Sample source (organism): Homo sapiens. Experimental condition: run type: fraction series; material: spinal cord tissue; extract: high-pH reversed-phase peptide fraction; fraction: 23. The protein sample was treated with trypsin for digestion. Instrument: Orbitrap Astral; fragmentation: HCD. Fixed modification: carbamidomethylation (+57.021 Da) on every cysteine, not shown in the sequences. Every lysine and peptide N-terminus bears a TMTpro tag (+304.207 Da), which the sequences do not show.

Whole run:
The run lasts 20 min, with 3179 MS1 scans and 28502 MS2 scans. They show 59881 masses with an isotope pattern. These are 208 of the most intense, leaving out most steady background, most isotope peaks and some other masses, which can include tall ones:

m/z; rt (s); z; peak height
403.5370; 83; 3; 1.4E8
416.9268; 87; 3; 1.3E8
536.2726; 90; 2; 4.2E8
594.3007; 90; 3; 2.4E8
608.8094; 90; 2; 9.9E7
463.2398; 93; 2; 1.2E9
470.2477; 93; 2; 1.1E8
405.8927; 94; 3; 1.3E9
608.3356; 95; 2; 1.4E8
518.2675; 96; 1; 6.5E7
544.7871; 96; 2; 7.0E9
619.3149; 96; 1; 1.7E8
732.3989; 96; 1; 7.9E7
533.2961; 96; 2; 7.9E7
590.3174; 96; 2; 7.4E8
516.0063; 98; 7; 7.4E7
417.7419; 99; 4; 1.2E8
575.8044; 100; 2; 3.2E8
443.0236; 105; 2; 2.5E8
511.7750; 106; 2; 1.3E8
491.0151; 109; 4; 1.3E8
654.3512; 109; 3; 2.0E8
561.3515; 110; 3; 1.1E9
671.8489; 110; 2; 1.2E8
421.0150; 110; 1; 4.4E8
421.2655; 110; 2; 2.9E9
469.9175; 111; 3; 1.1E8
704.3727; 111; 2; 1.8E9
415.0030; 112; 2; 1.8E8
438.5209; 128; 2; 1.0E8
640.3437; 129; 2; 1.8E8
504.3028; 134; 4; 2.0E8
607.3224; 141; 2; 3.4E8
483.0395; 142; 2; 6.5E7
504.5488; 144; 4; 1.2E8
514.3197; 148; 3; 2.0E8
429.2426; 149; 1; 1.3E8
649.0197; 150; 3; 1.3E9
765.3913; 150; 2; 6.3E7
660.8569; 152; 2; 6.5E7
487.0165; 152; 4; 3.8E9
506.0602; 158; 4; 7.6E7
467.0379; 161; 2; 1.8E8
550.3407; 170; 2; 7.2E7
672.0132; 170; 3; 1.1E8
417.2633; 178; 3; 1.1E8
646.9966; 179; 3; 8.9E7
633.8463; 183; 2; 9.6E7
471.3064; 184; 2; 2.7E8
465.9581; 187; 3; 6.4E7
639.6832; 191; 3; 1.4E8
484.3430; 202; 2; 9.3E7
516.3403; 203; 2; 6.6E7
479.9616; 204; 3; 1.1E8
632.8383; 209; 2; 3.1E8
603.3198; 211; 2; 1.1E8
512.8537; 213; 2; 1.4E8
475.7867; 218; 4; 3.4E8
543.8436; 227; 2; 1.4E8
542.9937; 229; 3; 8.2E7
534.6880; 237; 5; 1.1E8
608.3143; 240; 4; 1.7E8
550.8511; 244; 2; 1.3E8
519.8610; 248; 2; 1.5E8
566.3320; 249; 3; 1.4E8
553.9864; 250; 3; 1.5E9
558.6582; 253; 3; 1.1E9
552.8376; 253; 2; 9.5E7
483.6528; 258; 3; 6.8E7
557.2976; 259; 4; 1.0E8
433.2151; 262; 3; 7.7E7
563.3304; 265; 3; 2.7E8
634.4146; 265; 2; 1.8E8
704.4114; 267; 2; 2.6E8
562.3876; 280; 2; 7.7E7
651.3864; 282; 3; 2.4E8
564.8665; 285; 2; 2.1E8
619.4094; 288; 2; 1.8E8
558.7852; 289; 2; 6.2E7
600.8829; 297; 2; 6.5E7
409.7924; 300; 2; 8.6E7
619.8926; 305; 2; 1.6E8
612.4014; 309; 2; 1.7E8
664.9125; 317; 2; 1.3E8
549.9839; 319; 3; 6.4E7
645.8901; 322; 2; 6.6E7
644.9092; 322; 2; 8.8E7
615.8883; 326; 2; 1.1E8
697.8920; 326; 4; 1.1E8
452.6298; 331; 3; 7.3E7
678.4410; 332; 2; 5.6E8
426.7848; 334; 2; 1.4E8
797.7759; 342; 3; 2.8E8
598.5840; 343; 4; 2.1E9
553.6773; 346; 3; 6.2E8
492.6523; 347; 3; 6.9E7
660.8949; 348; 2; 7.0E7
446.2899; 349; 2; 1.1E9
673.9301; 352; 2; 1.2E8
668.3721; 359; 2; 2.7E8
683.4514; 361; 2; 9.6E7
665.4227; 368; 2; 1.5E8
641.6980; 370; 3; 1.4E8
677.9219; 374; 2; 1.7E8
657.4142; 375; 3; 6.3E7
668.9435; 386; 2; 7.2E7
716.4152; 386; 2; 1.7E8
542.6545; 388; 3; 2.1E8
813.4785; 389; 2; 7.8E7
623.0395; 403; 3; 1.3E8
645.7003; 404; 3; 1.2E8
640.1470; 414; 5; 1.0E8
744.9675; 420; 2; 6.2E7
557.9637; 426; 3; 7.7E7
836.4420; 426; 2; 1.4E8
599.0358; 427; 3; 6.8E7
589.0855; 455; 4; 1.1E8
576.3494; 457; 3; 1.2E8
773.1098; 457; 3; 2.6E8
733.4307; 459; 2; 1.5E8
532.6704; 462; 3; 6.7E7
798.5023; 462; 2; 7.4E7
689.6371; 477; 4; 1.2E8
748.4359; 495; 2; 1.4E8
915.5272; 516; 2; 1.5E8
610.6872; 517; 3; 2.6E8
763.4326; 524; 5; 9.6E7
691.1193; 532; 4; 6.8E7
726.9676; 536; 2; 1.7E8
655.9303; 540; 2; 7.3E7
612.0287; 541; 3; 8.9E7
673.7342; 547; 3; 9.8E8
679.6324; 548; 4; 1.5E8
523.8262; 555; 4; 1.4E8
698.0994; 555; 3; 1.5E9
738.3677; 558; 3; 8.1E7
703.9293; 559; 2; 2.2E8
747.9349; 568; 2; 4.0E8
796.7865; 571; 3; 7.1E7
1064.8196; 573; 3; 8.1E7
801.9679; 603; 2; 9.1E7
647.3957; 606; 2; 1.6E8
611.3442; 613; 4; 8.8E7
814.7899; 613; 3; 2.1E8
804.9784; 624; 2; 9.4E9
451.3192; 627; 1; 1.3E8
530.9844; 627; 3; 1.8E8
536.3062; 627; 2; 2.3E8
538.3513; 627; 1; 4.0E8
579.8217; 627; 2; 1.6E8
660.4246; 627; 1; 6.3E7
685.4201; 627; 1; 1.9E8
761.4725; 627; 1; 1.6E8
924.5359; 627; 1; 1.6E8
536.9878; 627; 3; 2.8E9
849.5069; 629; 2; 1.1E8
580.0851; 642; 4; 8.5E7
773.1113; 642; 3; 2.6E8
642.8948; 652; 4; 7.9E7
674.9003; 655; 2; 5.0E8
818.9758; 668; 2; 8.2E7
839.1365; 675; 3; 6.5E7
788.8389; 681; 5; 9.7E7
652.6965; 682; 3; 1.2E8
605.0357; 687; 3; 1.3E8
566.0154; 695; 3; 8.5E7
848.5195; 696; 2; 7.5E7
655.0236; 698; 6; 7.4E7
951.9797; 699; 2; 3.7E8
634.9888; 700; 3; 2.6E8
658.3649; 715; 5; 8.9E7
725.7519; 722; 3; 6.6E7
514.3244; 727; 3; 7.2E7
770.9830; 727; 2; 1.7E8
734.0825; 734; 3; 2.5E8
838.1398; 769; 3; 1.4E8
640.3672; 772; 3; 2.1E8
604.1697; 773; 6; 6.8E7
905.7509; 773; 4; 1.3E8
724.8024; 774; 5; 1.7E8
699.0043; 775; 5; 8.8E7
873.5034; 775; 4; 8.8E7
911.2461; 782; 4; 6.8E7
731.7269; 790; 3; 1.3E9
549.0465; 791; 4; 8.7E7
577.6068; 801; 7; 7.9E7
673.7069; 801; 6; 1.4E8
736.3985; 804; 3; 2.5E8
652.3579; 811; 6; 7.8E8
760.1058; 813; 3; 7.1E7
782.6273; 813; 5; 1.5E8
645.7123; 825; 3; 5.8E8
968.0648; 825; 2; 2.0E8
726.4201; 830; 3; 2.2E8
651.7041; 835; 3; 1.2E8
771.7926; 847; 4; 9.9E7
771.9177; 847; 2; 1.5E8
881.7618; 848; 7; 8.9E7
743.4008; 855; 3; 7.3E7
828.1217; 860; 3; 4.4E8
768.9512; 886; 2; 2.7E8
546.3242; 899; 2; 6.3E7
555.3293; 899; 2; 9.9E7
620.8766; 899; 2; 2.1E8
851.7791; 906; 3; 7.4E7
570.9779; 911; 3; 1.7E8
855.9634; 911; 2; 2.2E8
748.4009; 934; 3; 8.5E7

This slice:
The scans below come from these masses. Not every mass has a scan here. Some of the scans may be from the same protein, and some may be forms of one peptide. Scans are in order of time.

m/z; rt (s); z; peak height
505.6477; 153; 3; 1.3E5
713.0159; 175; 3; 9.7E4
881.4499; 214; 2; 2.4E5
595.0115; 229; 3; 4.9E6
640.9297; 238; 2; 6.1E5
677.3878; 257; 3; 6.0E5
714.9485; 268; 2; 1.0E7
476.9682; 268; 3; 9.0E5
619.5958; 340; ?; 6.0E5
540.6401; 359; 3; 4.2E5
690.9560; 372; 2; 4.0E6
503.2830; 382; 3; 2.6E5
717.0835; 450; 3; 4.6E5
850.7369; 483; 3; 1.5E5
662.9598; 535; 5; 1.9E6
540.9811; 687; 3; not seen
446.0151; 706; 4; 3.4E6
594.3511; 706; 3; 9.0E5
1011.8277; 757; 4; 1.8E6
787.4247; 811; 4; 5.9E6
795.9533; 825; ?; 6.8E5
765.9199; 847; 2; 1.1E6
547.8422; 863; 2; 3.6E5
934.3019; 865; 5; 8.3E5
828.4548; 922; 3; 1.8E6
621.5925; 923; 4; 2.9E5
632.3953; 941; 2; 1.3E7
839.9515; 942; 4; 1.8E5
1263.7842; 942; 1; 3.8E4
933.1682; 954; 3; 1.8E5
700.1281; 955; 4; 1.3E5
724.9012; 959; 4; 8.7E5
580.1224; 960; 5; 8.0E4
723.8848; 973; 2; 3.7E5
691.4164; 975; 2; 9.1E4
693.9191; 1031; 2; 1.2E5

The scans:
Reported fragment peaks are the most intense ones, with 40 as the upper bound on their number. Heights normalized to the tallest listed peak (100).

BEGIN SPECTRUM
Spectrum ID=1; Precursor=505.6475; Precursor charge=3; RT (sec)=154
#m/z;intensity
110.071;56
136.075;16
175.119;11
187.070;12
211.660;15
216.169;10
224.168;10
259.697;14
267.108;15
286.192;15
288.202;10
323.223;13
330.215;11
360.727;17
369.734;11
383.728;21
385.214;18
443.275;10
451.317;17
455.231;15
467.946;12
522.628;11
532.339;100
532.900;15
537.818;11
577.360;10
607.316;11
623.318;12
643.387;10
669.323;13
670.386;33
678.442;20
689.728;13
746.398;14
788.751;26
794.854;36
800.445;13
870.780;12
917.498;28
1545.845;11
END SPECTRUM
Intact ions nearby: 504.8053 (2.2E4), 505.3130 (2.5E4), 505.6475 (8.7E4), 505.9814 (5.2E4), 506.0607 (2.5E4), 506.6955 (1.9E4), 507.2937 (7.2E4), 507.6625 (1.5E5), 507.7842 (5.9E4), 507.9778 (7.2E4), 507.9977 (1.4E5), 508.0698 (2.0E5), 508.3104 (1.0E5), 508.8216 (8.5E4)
Peak annotations: imm. H 110.071, b5++ 383.728, y1 451.317, b3 532.339, y3 678.442
Candidates:
* GIGPHANLK | 98%
Source protein: von Willebrand factor (VWF, P04275)

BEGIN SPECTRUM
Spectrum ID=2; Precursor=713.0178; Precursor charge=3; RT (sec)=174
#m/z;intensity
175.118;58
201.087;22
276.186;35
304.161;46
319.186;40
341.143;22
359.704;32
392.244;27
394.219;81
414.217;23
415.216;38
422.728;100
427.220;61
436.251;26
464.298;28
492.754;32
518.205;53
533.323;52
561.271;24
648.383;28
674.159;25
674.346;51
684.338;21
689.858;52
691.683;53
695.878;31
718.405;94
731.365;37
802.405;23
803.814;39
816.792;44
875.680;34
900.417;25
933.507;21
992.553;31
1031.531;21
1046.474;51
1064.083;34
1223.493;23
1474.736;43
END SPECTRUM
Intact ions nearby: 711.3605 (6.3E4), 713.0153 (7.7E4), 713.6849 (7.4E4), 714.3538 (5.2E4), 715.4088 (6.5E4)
Peak annotations: y1 175.118, y2 304.161, b2 533.323, b4 718.405, y6 731.365, y7 802.405, y9 1046.474
Candidates:
* LDQGSGASAEDAAVQEER | 99%
Source protein: Perilipin-4 (PLIN4, Q96Q06)

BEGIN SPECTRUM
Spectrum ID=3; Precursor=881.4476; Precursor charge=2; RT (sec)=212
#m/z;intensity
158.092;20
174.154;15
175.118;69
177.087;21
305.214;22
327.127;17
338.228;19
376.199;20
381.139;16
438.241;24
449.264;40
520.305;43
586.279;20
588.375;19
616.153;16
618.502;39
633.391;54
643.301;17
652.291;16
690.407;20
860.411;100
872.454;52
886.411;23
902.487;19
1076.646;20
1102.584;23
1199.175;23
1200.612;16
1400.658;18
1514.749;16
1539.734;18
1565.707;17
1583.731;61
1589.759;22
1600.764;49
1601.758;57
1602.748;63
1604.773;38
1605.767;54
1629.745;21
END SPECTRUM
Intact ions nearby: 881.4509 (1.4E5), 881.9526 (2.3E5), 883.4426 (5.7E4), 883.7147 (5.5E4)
Peak annotations: y1-NH3 158.092, y1 175.118, cleaved tag 305.214, b2 449.264, b3 520.305, y5-NH3 586.279, b4 633.391, y6-NH3 643.301, b5 690.407, y8 860.411, prec-H2O++ 872.454, b7 902.487, b9 1102.584, y14 1400.658
Candidates:
* GSALGPDEAGGELER | 99%
Source protein: Liprin-alpha-3 (PPFIA3, O75145)

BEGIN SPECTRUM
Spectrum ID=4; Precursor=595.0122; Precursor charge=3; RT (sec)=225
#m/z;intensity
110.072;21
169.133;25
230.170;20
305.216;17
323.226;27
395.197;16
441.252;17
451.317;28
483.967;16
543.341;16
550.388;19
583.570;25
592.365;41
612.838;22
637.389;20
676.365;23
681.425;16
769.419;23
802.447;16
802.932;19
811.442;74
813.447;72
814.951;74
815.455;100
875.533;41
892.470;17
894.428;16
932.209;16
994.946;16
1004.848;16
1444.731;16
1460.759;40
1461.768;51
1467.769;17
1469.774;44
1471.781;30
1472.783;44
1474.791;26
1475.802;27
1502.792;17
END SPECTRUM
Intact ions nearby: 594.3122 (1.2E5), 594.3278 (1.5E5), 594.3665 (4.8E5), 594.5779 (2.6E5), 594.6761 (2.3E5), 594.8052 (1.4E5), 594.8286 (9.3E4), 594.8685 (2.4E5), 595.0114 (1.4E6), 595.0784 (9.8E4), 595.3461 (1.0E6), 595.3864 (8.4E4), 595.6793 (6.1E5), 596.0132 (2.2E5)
Peak annotations: cleaved tag 305.216, y1 451.317, y2 550.388, b3 592.365, y3 681.425, y5 875.533
Candidates:
* SLSCRPPMVK | 90%
Source protein: von Willebrand factor (VWF, P04275)

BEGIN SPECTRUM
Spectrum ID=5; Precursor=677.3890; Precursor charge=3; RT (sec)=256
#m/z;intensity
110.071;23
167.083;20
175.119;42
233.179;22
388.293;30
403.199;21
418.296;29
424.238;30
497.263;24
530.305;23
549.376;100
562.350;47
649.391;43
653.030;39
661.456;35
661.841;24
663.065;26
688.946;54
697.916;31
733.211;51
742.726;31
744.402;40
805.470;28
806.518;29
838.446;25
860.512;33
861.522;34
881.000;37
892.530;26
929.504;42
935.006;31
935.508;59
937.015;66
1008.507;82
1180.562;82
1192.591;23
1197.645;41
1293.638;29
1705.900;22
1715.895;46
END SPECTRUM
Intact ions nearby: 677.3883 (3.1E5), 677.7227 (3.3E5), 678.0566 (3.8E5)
Peak annotations: y1 175.119, b5++ 562.350, y7 744.402, y9 1008.507, y11 1180.562, y12 1293.638
Candidates:
* KLGDTYPSISNAR | 99%
Source protein: Aminopeptidase B (RNPEP, Q9H4A4)

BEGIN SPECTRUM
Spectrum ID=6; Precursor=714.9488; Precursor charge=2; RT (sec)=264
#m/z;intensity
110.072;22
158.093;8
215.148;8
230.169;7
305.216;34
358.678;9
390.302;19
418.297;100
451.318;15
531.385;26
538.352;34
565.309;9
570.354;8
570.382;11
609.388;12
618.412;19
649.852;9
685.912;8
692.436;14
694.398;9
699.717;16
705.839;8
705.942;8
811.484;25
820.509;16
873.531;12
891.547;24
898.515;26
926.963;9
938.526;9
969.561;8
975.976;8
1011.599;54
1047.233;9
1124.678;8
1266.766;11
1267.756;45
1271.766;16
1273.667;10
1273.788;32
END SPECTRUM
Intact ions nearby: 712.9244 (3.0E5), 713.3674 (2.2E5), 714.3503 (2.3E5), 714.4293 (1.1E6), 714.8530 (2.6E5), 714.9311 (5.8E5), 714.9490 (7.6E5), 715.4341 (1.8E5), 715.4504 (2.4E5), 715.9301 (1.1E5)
Peak annotations: cleaved tag 305.216, a1 390.302, b1 418.297, y1 451.318, b2 531.385, y2 538.352, y3 609.388, b3 618.412, prec-H2O++ 705.942, y5 811.484, b5 820.509, b6-H2O 873.531, b6 891.547, y6 898.515, y7 1011.599
Candidates:
* IISTTASK | 95%
Source protein: Vesicle-associated membrane protein-associated protein B/C (VAPB, O95292)

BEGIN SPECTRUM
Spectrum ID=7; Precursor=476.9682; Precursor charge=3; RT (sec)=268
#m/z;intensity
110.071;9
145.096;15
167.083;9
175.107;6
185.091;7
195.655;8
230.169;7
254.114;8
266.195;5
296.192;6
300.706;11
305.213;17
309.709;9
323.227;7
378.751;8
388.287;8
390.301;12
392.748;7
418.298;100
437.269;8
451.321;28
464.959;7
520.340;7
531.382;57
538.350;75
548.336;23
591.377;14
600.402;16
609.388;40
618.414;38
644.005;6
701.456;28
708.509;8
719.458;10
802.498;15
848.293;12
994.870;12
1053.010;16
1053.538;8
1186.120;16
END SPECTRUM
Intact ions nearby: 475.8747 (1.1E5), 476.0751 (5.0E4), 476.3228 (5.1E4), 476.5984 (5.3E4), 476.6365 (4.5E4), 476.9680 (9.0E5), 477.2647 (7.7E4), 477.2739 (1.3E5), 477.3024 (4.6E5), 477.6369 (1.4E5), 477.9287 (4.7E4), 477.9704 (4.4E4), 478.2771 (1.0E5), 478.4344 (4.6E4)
The same neutral mass as scan 6, in a different charge state and at about the same time. The peaks in common include that scan's b1, b2, b3, y1, y2 and y3.
Peak annotations: y3-H2O++ 296.192, cleaved tag 305.213, a1 390.301, b1 418.298, y1 451.321, y2-H2O 520.340, b2 531.382, y2 538.350, y3-H2O 591.377, b3-H2O 600.402, y3 609.388, b3 618.414, b4-H2O 701.456, b4 719.458, b5-H2O 802.498
Candidates:
* IISTTASK | 99%
Source protein: Vesicle-associated membrane protein-associated protein B/C (VAPB, O95292)

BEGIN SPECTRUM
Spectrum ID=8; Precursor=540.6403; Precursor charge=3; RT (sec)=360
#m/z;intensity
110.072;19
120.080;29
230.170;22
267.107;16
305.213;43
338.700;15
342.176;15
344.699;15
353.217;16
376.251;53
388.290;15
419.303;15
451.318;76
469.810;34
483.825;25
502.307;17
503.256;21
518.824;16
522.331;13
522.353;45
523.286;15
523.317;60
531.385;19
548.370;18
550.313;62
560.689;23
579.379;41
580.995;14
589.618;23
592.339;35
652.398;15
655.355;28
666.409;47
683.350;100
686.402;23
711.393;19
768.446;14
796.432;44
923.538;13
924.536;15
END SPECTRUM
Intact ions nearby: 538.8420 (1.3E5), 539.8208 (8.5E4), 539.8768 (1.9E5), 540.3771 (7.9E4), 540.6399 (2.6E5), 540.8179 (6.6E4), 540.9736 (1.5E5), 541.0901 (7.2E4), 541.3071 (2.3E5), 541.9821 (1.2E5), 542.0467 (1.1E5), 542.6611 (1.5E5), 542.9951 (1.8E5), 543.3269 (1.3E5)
Peak annotations: imm. F 120.080, cleaved tag 305.213, b1 376.251, y1 451.318, y2 522.353, b2 523.317, y3 579.379, a3 655.355, y4 666.409, b3 683.350, b4 796.432
Candidates:
* AFCLGTSGAK | 99%
Source protein: Long-chain fatty acid transport protein 1 (SLC27A1, Q6PCB7)

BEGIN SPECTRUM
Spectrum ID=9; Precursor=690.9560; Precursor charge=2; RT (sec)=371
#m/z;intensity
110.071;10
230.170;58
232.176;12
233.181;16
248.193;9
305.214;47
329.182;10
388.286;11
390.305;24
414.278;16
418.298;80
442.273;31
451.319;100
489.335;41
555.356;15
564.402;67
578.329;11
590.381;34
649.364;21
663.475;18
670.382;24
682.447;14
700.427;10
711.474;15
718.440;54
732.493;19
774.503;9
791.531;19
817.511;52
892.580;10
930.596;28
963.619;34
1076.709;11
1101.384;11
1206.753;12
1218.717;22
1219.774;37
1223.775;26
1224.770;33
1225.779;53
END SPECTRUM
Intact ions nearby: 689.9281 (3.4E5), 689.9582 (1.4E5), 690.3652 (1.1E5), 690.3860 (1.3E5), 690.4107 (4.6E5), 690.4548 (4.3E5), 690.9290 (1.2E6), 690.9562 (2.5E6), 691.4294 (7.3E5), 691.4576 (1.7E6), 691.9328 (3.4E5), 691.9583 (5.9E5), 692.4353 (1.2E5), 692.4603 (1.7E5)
Peak annotations: cleaved tag 305.214, internal-TQV 329.182, a1 390.305, b1 418.298, y1 451.319, b2 489.335, y2 564.402, b3 590.381, y3 663.475, prec-NH3++ 682.447, b4-H2O 700.427, b4 718.440, y4-NH3 774.503, y4 791.531, b5 817.511, y5 892.580, b6 930.596, y6 963.619
Candidates:
* LATQVIK | 99%
Source protein: Intermembrane lipid transfer protein VPS13C (VPS13C, Q709C8)

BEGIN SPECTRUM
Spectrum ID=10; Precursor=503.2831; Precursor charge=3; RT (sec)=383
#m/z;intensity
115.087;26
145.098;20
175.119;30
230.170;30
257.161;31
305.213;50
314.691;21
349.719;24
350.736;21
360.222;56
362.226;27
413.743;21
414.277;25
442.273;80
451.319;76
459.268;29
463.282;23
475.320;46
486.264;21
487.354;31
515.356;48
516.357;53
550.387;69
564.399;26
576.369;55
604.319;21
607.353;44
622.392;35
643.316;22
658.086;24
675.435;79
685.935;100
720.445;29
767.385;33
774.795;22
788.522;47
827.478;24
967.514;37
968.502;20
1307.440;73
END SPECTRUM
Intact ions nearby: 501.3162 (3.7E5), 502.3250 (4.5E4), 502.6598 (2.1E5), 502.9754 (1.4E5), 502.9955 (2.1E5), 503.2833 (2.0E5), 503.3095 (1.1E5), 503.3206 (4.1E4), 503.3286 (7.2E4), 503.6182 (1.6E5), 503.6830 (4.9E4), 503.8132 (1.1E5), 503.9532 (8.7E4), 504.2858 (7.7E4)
Peak annotations: y1 175.119, cleaved tag 305.213, b3++ 314.691, b4-H2O++ 362.226, a1 414.277, b1 442.273, y5 607.353, y6 767.385, y8 967.514
Candidates:
* HVSLCIFTAR | 99%
Source protein: DNA dC->dU-editing enzyme APOBEC-3G (APOBEC3G, Q9HC16)

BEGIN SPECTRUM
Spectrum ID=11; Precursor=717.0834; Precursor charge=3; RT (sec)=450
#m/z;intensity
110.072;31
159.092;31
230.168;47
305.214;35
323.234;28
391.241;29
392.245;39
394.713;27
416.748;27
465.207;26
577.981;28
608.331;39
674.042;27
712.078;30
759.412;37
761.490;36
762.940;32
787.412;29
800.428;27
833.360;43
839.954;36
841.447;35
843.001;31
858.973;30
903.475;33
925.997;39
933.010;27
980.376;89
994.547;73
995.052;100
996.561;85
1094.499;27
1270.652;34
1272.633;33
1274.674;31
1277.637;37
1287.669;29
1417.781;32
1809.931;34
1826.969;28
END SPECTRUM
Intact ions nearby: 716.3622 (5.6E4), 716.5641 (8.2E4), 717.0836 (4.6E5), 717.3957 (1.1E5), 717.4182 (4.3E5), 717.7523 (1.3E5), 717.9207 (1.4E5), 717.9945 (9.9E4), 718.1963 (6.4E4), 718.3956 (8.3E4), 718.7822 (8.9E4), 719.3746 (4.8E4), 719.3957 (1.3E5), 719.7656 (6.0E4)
Peak annotations: imm. W 159.092, cleaved tag 305.214, b1 392.245, y4 761.490, b13-NH3++ 841.447, y10 1417.781
Candidates:
* SIINGNWAIDRPGK | 60%
* none of these | 40%
Source protein: Thrombospondin type-1 domain-containing protein 4 (THSD4, Q6ZMP0), if the peptide is right

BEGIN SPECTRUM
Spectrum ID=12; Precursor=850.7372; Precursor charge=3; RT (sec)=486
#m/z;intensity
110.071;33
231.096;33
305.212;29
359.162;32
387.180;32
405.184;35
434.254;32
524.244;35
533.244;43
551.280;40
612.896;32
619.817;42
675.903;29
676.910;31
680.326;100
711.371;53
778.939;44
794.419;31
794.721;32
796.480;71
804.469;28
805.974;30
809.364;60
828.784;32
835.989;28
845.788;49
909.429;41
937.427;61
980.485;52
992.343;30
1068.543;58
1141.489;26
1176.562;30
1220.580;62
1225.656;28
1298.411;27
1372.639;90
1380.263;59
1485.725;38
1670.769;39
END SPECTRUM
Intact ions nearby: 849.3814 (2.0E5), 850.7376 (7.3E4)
Peak annotations: cleaved tag 305.212, b2 551.280, b3 680.326, b4 809.364, a5 909.429, b5 937.427, y11 1372.639, y12 1485.725
Candidates:
* MDEEQQIYTEQGVEEYVR | 90%
Source protein: Cytosolic 5'-nucleotidase 1A (NT5C1A, Q9BXI3)

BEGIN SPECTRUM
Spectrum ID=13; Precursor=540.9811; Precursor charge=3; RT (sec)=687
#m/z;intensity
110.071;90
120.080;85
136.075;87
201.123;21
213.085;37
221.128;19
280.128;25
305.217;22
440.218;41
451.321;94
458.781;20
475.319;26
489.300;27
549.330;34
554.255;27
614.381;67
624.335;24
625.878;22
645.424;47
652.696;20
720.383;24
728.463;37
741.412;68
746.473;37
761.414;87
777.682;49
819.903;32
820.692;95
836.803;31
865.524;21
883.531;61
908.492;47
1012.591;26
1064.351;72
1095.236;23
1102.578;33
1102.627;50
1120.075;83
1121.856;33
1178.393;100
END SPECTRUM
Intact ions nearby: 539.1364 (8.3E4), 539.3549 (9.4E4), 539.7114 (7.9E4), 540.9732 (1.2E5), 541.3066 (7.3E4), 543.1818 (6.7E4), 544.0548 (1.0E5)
Peak annotations: imm. F 120.080, imm. Y 136.075, cleaved tag 305.217, y1 451.321, b2 549.330, y2 614.381, b4 761.414, b5 908.492
Candidates:
* PFPDFVYK | 85%
* none of these | 15%

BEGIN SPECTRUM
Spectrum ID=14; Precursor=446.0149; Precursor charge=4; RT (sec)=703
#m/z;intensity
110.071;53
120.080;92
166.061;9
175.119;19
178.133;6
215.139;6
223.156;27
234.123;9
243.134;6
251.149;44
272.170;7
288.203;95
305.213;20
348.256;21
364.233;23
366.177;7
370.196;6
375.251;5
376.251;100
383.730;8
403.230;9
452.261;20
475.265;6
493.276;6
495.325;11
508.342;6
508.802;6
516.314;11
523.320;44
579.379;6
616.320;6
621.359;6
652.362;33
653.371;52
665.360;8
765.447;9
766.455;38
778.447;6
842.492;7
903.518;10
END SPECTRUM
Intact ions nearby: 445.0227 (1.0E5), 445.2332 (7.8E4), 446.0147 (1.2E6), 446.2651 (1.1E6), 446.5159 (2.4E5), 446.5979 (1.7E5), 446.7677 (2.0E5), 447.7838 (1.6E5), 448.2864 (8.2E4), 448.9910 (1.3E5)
Peak annotations: imm. H 110.071, imm. F 120.080, y1 175.119, internal-EL-CO 215.139, internal-LH-CO 223.156, internal-EL 243.134, internal-LH 251.149, y2 288.203, cleaved tag 305.213, a1 348.256, internal-LLH 364.233, internal-HLD 366.177, b1 376.251, y6++ 383.730, y3 403.230, y7++ 452.261, internal-ELLH 493.276, a2 495.325, y8++ 508.802, y4 516.314, b2 523.320, y10-NH3++ 621.359, b3 652.362, y5 653.371, b4 765.447, y6 766.455, y7 903.518
Candidates:
* AFELLHLHLDLR | 99%
Source protein: Aminopeptidase B (RNPEP, Q9H4A4)

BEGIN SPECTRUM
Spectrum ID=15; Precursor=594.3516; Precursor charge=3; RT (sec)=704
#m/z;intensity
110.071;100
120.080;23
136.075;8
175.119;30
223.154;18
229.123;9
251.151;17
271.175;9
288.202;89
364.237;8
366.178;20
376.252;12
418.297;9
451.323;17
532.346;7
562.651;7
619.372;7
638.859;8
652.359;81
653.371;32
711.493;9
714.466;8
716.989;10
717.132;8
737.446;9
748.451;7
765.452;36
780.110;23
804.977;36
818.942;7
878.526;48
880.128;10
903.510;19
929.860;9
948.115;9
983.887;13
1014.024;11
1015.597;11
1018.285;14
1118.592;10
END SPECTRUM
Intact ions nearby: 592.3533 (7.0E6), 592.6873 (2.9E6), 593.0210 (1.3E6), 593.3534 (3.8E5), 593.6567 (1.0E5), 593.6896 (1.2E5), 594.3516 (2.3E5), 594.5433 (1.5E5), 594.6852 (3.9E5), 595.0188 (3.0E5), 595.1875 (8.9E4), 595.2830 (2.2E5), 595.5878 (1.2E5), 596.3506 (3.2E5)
Same neutral mass as scan 14, in a different charge state and at about the same time. Recurring here: scan 14's b1, b3, b4, y1, y2, y5 and y7.
Peak annotations: imm. H 110.071, imm. F 120.080, y1 175.119, internal-LH-CO 223.154, internal-LH 251.151, y2-NH3 271.175, y2 288.202, internal-HLD 366.178, b1 376.252, b3 652.359, y5 653.371, a4 737.446, y6-H2O 748.451, b4 765.452, b5 878.526, y7 903.510, b6 1015.597
Candidates:
* AFELLHLHLDLR | 99%
Source protein: Aminopeptidase B (RNPEP, Q9H4A4)

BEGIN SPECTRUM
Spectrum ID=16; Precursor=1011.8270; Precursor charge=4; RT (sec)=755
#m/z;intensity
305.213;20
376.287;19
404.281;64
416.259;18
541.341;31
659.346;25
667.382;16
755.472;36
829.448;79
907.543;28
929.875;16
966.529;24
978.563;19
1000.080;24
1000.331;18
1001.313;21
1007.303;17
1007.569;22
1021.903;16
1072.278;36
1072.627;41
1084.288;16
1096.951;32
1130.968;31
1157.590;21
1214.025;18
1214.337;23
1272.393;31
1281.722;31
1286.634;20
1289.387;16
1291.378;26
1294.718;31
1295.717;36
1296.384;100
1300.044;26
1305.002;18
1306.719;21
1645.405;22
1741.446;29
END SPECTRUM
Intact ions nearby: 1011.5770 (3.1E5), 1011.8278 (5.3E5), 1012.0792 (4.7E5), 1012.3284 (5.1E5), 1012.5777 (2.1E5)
Peak annotations: cleaved tag 305.213, a1 376.287, b1 404.281, y4 416.259, b2 541.341, y7 659.346, b4 755.472, y9 829.448, b11++ 907.543, b17+++ 929.875, y16++ 966.529, y23+++ 978.563, b13++ 1000.080, prec-NH3++++ 1007.303, b21+++ 1072.278, y26+++ 1096.951, y12 1157.590, y29+++ 1214.025
Candidates:
* VHLTPEEKTAVNALWGKVNVDAVGGEALGR picked at isotope +1 | 90%
Source protein: Hemoglobin subunit delta (HBD, P02042) (or a close relative)

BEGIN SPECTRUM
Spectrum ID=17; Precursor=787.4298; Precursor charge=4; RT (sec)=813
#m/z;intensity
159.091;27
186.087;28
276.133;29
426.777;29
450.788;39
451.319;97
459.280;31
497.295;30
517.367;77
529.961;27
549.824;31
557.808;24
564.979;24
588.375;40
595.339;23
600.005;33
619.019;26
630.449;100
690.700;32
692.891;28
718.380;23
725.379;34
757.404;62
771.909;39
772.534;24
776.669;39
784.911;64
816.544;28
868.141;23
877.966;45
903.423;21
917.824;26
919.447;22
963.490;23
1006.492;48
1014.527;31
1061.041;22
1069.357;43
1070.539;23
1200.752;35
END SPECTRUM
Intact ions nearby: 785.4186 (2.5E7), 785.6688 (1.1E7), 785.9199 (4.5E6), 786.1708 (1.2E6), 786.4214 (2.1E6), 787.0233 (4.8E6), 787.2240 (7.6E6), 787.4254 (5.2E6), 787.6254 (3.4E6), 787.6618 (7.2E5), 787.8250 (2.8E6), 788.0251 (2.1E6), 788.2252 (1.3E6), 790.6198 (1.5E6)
Peak annotations: imm. W 159.091, internal-GAF 276.133, y1 451.319, b2 517.367, y2 588.375, b3 630.449, y13-NH3++ 877.966, y16-H2O++ 1070.539
Candidates:
* LVLWTAEEQGGVGAFQYYQLHK picked at isotope +1 | 60%
* none of these | 40%
Source protein: Carboxypeptidase Q (CPQ, Q9Y646), if the peptide is right

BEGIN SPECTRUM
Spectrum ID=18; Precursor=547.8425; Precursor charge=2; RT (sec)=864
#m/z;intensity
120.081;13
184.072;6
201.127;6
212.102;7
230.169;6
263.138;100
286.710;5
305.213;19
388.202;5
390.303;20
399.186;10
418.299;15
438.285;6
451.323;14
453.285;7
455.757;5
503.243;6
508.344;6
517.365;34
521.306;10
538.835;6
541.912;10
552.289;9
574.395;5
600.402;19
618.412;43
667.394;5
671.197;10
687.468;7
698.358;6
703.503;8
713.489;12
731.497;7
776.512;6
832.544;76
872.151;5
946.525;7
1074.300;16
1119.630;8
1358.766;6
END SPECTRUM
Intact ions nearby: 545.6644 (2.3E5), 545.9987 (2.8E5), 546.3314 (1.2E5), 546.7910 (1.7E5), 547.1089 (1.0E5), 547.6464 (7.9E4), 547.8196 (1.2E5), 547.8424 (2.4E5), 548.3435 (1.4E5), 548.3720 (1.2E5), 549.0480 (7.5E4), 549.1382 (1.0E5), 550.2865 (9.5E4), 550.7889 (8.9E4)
Peak annotations: imm. F 120.081, y2 263.138, cleaved tag 305.213, a1 390.303, b1 418.299, b2 517.365, prec-H2O++ 538.835, b3-H2O 600.402, b3 618.412, a4 703.503, b4-H2O 713.489, b4 731.497, b5 832.544
Candidates:
* IVTLTPF | 85%
* LVTITPF | 10%
I/L variants: identical fragment masses.
Source protein: Intermembrane lipid transfer protein VPS13C (VPS13C, Q709C8) (or a close relative)

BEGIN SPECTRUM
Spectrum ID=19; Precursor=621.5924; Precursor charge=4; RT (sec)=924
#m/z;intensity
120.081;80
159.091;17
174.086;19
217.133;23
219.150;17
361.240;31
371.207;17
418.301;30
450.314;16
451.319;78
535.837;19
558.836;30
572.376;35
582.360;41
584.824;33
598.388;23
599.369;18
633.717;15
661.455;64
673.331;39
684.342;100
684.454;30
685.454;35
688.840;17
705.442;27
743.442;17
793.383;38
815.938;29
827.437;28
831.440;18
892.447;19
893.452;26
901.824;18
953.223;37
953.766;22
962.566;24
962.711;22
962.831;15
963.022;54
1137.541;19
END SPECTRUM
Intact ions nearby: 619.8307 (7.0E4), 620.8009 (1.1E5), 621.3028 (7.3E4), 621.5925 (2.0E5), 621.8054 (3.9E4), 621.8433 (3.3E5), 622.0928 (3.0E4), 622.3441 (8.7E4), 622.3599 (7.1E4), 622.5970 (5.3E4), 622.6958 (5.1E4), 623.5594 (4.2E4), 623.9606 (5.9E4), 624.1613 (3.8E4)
Peak annotations: imm. F 120.081, b1 418.301, y1 451.319, b3 572.376, y2 582.360, y9++ 684.342, b4 685.454
Candidates:
* LPGLLGNFPGPFEEEMK | 90%
Source protein: Acid ceramidase (ASAH1, Q13510)

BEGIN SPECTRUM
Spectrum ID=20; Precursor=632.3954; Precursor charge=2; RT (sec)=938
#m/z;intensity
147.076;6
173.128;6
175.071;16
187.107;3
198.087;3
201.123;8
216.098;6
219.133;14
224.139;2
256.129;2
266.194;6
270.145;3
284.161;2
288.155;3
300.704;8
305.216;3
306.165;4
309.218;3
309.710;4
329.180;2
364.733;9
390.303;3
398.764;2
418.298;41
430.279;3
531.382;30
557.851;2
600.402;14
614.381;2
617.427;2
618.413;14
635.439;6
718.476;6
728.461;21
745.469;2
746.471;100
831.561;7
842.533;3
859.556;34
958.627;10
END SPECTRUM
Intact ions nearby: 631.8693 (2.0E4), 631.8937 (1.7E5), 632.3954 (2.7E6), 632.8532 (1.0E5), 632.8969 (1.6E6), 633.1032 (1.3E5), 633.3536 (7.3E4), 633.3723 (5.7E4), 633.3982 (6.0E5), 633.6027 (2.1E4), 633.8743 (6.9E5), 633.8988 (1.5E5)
Peak annotations: internal-SS-CO 147.076, internal-SS 175.071, internal-VS 187.107, internal-SQ-H2O 198.087, y2-H2O 201.123, internal-SQ 216.098, y2 219.133, y3-H2O 288.155, cleaved tag 305.216, y3 306.165, internal-ISQ 329.180, a1 390.303, b1 418.298, b2 531.382, b3-H2O 600.402, b3 618.413, a4 718.476, b4-H2O 728.461, b4 746.471, a5 831.561, b5-NH3 842.533, b5 859.556, b6 958.627
Candidates:
* LISQIVSSI | 99%
Source protein: Tubulin alpha-1B chain (TUBA1B, P68363) (or a close relative)

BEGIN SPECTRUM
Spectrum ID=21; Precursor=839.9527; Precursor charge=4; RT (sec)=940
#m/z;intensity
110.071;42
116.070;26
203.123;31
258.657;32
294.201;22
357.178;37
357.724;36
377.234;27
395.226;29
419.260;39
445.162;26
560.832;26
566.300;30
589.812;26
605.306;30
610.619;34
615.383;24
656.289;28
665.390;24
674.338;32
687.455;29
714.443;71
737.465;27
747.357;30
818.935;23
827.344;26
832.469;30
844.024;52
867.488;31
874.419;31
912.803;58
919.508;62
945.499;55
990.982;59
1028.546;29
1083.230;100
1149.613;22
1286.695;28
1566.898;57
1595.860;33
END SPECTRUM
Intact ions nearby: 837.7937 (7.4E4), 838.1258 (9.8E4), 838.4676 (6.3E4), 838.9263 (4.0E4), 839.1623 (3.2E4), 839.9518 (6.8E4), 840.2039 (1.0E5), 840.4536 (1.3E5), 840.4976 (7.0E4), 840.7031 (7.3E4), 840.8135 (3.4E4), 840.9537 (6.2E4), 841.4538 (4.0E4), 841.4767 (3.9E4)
Peak annotations: b1 419.260, b3 615.383, b4 714.443, y12++ 832.469, y13-NH3++ 867.488, y14++ 919.508, y16++ 1028.546, y18++ 1149.613, y11 1566.898
Candidates:
* NPVVMVDEIMSSSPPKFTFPEAGLR | 90%
Source protein: Sodium/potassium/calcium exchanger 4 (SLC24A4, Q8NFF2)

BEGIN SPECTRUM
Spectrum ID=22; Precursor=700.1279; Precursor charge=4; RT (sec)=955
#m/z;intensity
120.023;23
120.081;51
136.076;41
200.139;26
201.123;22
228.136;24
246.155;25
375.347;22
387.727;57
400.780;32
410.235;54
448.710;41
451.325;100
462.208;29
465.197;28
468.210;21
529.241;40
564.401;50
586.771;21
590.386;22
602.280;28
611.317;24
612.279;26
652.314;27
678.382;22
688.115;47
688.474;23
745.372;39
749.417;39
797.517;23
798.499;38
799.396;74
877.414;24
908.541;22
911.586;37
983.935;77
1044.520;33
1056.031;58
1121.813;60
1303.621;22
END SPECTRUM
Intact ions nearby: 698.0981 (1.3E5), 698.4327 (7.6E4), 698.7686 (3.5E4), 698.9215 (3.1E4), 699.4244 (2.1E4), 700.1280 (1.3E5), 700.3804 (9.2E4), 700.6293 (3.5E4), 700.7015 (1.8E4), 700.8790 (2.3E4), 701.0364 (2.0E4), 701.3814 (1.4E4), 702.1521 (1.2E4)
Peak annotations: imm. F 120.081, imm. Y 136.076, y1 451.325, y2 564.401, y4 798.499, y5 911.586, b9 1303.621
Candidates:
* TM[+15.9949]ADSSYNLEVQNILSFLK | 90%
Source protein: Fermitin family homolog 2 (FERMT2, Q96AC1)

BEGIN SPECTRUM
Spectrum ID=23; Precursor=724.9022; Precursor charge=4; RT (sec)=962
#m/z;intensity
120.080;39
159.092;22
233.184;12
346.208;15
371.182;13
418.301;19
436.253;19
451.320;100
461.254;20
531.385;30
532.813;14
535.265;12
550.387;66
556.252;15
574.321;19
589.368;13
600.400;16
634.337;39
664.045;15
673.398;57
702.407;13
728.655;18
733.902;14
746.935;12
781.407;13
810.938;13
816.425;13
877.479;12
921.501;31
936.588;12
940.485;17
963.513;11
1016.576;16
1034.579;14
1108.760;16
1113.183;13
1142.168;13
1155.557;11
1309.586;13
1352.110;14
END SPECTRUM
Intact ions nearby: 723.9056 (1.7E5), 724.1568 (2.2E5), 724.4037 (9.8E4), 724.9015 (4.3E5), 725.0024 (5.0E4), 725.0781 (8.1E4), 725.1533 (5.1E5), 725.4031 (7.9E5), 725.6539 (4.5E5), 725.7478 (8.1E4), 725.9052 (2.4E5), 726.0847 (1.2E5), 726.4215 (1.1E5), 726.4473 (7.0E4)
Peak annotations: imm. W 159.092, b1 418.301, y1 451.320, b2 531.385, y2 550.387, internal-PGCQL 556.252, b3-H2O 673.398, y9++ 733.902, y11++ 810.938, b5 921.501, y5 936.588, b6-H2O 1016.576, b6 1034.579
Candidates:
* LLCETLLEPGCQLESLWVK | 99%
Source protein: Ribonuclease inhibitor (RNH1, P13489)

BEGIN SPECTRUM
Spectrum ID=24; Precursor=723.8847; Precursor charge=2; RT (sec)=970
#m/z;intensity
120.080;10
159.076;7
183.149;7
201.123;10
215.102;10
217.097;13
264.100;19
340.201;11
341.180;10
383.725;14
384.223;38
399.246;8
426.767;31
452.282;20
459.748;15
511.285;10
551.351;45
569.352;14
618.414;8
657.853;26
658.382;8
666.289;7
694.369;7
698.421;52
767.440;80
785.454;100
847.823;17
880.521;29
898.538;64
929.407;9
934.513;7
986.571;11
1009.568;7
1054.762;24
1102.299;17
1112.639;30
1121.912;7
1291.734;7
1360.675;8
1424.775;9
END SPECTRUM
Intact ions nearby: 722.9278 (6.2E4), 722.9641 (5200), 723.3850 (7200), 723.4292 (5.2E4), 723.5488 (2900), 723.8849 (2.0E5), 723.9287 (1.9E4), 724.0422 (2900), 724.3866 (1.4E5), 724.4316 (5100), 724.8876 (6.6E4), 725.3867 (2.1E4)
Peak annotations: imm. F 120.080, internal-SL 201.123, internal-VD 215.102, y2 264.100, b1 452.282, b2 551.351, b3 698.421, b4-H2O 767.440, b4 785.454, b5-H2O 880.521, b5 898.538, b7 1112.639
Candidates:
* FVFSLVDAMN | 99%
Source protein: Malate dehydrogenase, mitochondrial (MDH2, P40926)

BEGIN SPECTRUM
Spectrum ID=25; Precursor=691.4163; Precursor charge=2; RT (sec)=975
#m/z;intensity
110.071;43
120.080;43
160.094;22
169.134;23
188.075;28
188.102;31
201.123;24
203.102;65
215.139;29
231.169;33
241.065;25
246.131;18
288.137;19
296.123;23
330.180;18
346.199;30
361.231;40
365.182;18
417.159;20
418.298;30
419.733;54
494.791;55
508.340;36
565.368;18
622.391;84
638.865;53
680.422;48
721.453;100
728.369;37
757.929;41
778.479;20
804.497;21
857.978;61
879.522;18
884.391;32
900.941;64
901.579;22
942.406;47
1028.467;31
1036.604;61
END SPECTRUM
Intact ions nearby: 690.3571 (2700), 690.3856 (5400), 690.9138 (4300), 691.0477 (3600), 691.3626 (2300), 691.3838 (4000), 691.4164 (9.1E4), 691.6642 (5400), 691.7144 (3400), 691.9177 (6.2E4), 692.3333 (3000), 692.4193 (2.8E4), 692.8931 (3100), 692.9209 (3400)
Peak annotations: imm. F 120.080, y2 231.169, y3 346.199, b1 418.298, b2 565.368, b3 622.391, b4 721.453, b5-H2O 804.497
Candidates:
* IFGVTTLDIV | 99%
Source protein: Malate dehydrogenase, mitochondrial (MDH2, P40926)

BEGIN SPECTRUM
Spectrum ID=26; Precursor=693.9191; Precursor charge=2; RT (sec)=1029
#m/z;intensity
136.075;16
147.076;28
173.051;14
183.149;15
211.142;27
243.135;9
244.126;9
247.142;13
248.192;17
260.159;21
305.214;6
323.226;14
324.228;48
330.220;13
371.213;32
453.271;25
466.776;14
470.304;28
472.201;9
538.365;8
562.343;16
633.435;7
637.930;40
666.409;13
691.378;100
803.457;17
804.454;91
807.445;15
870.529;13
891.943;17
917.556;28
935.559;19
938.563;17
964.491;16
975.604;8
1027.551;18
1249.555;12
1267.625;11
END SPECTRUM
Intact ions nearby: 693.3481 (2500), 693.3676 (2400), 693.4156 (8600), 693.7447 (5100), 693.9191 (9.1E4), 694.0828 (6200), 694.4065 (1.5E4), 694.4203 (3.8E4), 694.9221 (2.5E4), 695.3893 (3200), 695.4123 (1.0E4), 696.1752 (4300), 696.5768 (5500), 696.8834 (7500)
Peak annotations: y1 147.076, internal-LP-CO 183.149, internal-LP 211.142, y2-NH3 243.135, y2 260.159, cleaved tag 305.214, internal-LLP 324.228, y4-NH3 453.271, y4 470.304, b3 691.378, b4 804.454, b5 917.556
Candidates:
* WAELLPLLQ | 98%
Source protein: Ribonuclease inhibitor (RNH1, P13489)

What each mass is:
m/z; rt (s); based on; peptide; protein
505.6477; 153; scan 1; GIGPHANLK; VWF
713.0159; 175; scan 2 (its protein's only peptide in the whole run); LDQGSGASAEDAAVQEER; PLIN4 (rests on one peptide)
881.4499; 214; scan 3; GSALGPDEAGGELER; PPFIA3
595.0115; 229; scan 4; SLSCRPPMVK; VWF
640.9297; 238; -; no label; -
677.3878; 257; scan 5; KLGDTYPSISNAR; RNPEP
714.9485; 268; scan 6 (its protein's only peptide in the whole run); IISTTASK; VAPB (rests on one peptide)
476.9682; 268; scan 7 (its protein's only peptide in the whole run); IISTTASK; VAPB (rests on one peptide)
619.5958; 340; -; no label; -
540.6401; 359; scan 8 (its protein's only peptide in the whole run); AFCLGTSGAK; SLC27A1 (rests on one peptide)
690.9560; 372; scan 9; LATQVIK; VPS13C
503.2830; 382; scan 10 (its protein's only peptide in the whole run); HVSLCIFTAR; APOBEC3G (rests on one peptide)
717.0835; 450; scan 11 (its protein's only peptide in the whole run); SIINGNWAIDRPGK (uncertain); THSD4, if the peptide is right (rests on one peptide)
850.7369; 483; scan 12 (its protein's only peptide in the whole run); MDEEQQIYTEQGVEEYVR; NT5C1A (rests on one peptide)
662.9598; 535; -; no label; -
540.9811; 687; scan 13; PFPDFVYK; -
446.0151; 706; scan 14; AFELLHLHLDLR; RNPEP
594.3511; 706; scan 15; AFELLHLHLDLR; RNPEP
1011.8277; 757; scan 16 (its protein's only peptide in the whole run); VHLTPEEKTAVNALWGKVNVDAVGGEALGR picked at isotope +1; HBD (or a close relative) (rests on one peptide)
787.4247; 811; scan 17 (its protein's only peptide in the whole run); LVLWTAEEQGGVGAFQYYQLHK picked at isotope +1 (uncertain); CPQ, if the peptide is right (rests on one peptide)
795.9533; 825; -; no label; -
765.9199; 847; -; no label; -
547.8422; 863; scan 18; IVTLTPF; VPS13C (or a close relative)
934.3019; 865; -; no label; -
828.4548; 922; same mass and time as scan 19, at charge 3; LPGLLGNFPGPFEEEMK; ASAH1
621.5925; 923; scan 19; LPGLLGNFPGPFEEEMK; ASAH1
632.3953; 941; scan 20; LISQIVSSI; TUBA1B (or a close relative)
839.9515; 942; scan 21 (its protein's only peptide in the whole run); NPVVMVDEIMSSSPPKFTFPEAGLR; SLC24A4 (rests on one peptide)
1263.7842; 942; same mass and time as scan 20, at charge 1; LISQIVSSI; TUBA1B (or a close relative)
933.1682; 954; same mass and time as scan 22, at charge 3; TM[+15.9949]ADSSYNLEVQNILSFLK; FERMT2
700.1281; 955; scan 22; TM[+15.9949]ADSSYNLEVQNILSFLK; FERMT2
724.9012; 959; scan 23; LLCETLLEPGCQLESLWVK; RNH1
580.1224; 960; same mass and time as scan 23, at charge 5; LLCETLLEPGCQLESLWVK; RNH1
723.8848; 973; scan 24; FVFSLVDAMN; MDH2
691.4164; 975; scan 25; IFGVTTLDIV; MDH2
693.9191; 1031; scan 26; WAELLPLLQ; RNH1

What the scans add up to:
- Scans 1 and 4: 2 peptides of von Willebrand factor (VWF, P04275). These scans cover residues 764-773 and 1415-1423 of its 2813 residues.
- Scans 5, 14 and 15: 2 peptides of Aminopeptidase B (RNPEP, Q9H4A4). These scans cover residues 33-44 and 555-567 of its 650 residues.
- Scans 9 and 18: 2 peptides of Intermembrane lipid transfer protein VPS13C (VPS13C, Q709C8). These scans cover residues 186-192 and 2865-2871 of its 3753 residues. 1 of the peptides could also come from a close relative.
- Scans 23 and 26: 2 peptides of Ribonuclease inhibitor (RNH1, P13489). These scans cover residues 20-28 and 303-321 of its 461 residues.
- Scans 24 and 25: 2 peptides of Malate dehydrogenase, mitochondrial (MDH2, P40926). These scans cover residues 166-175 and 258-267 of its 338 residues.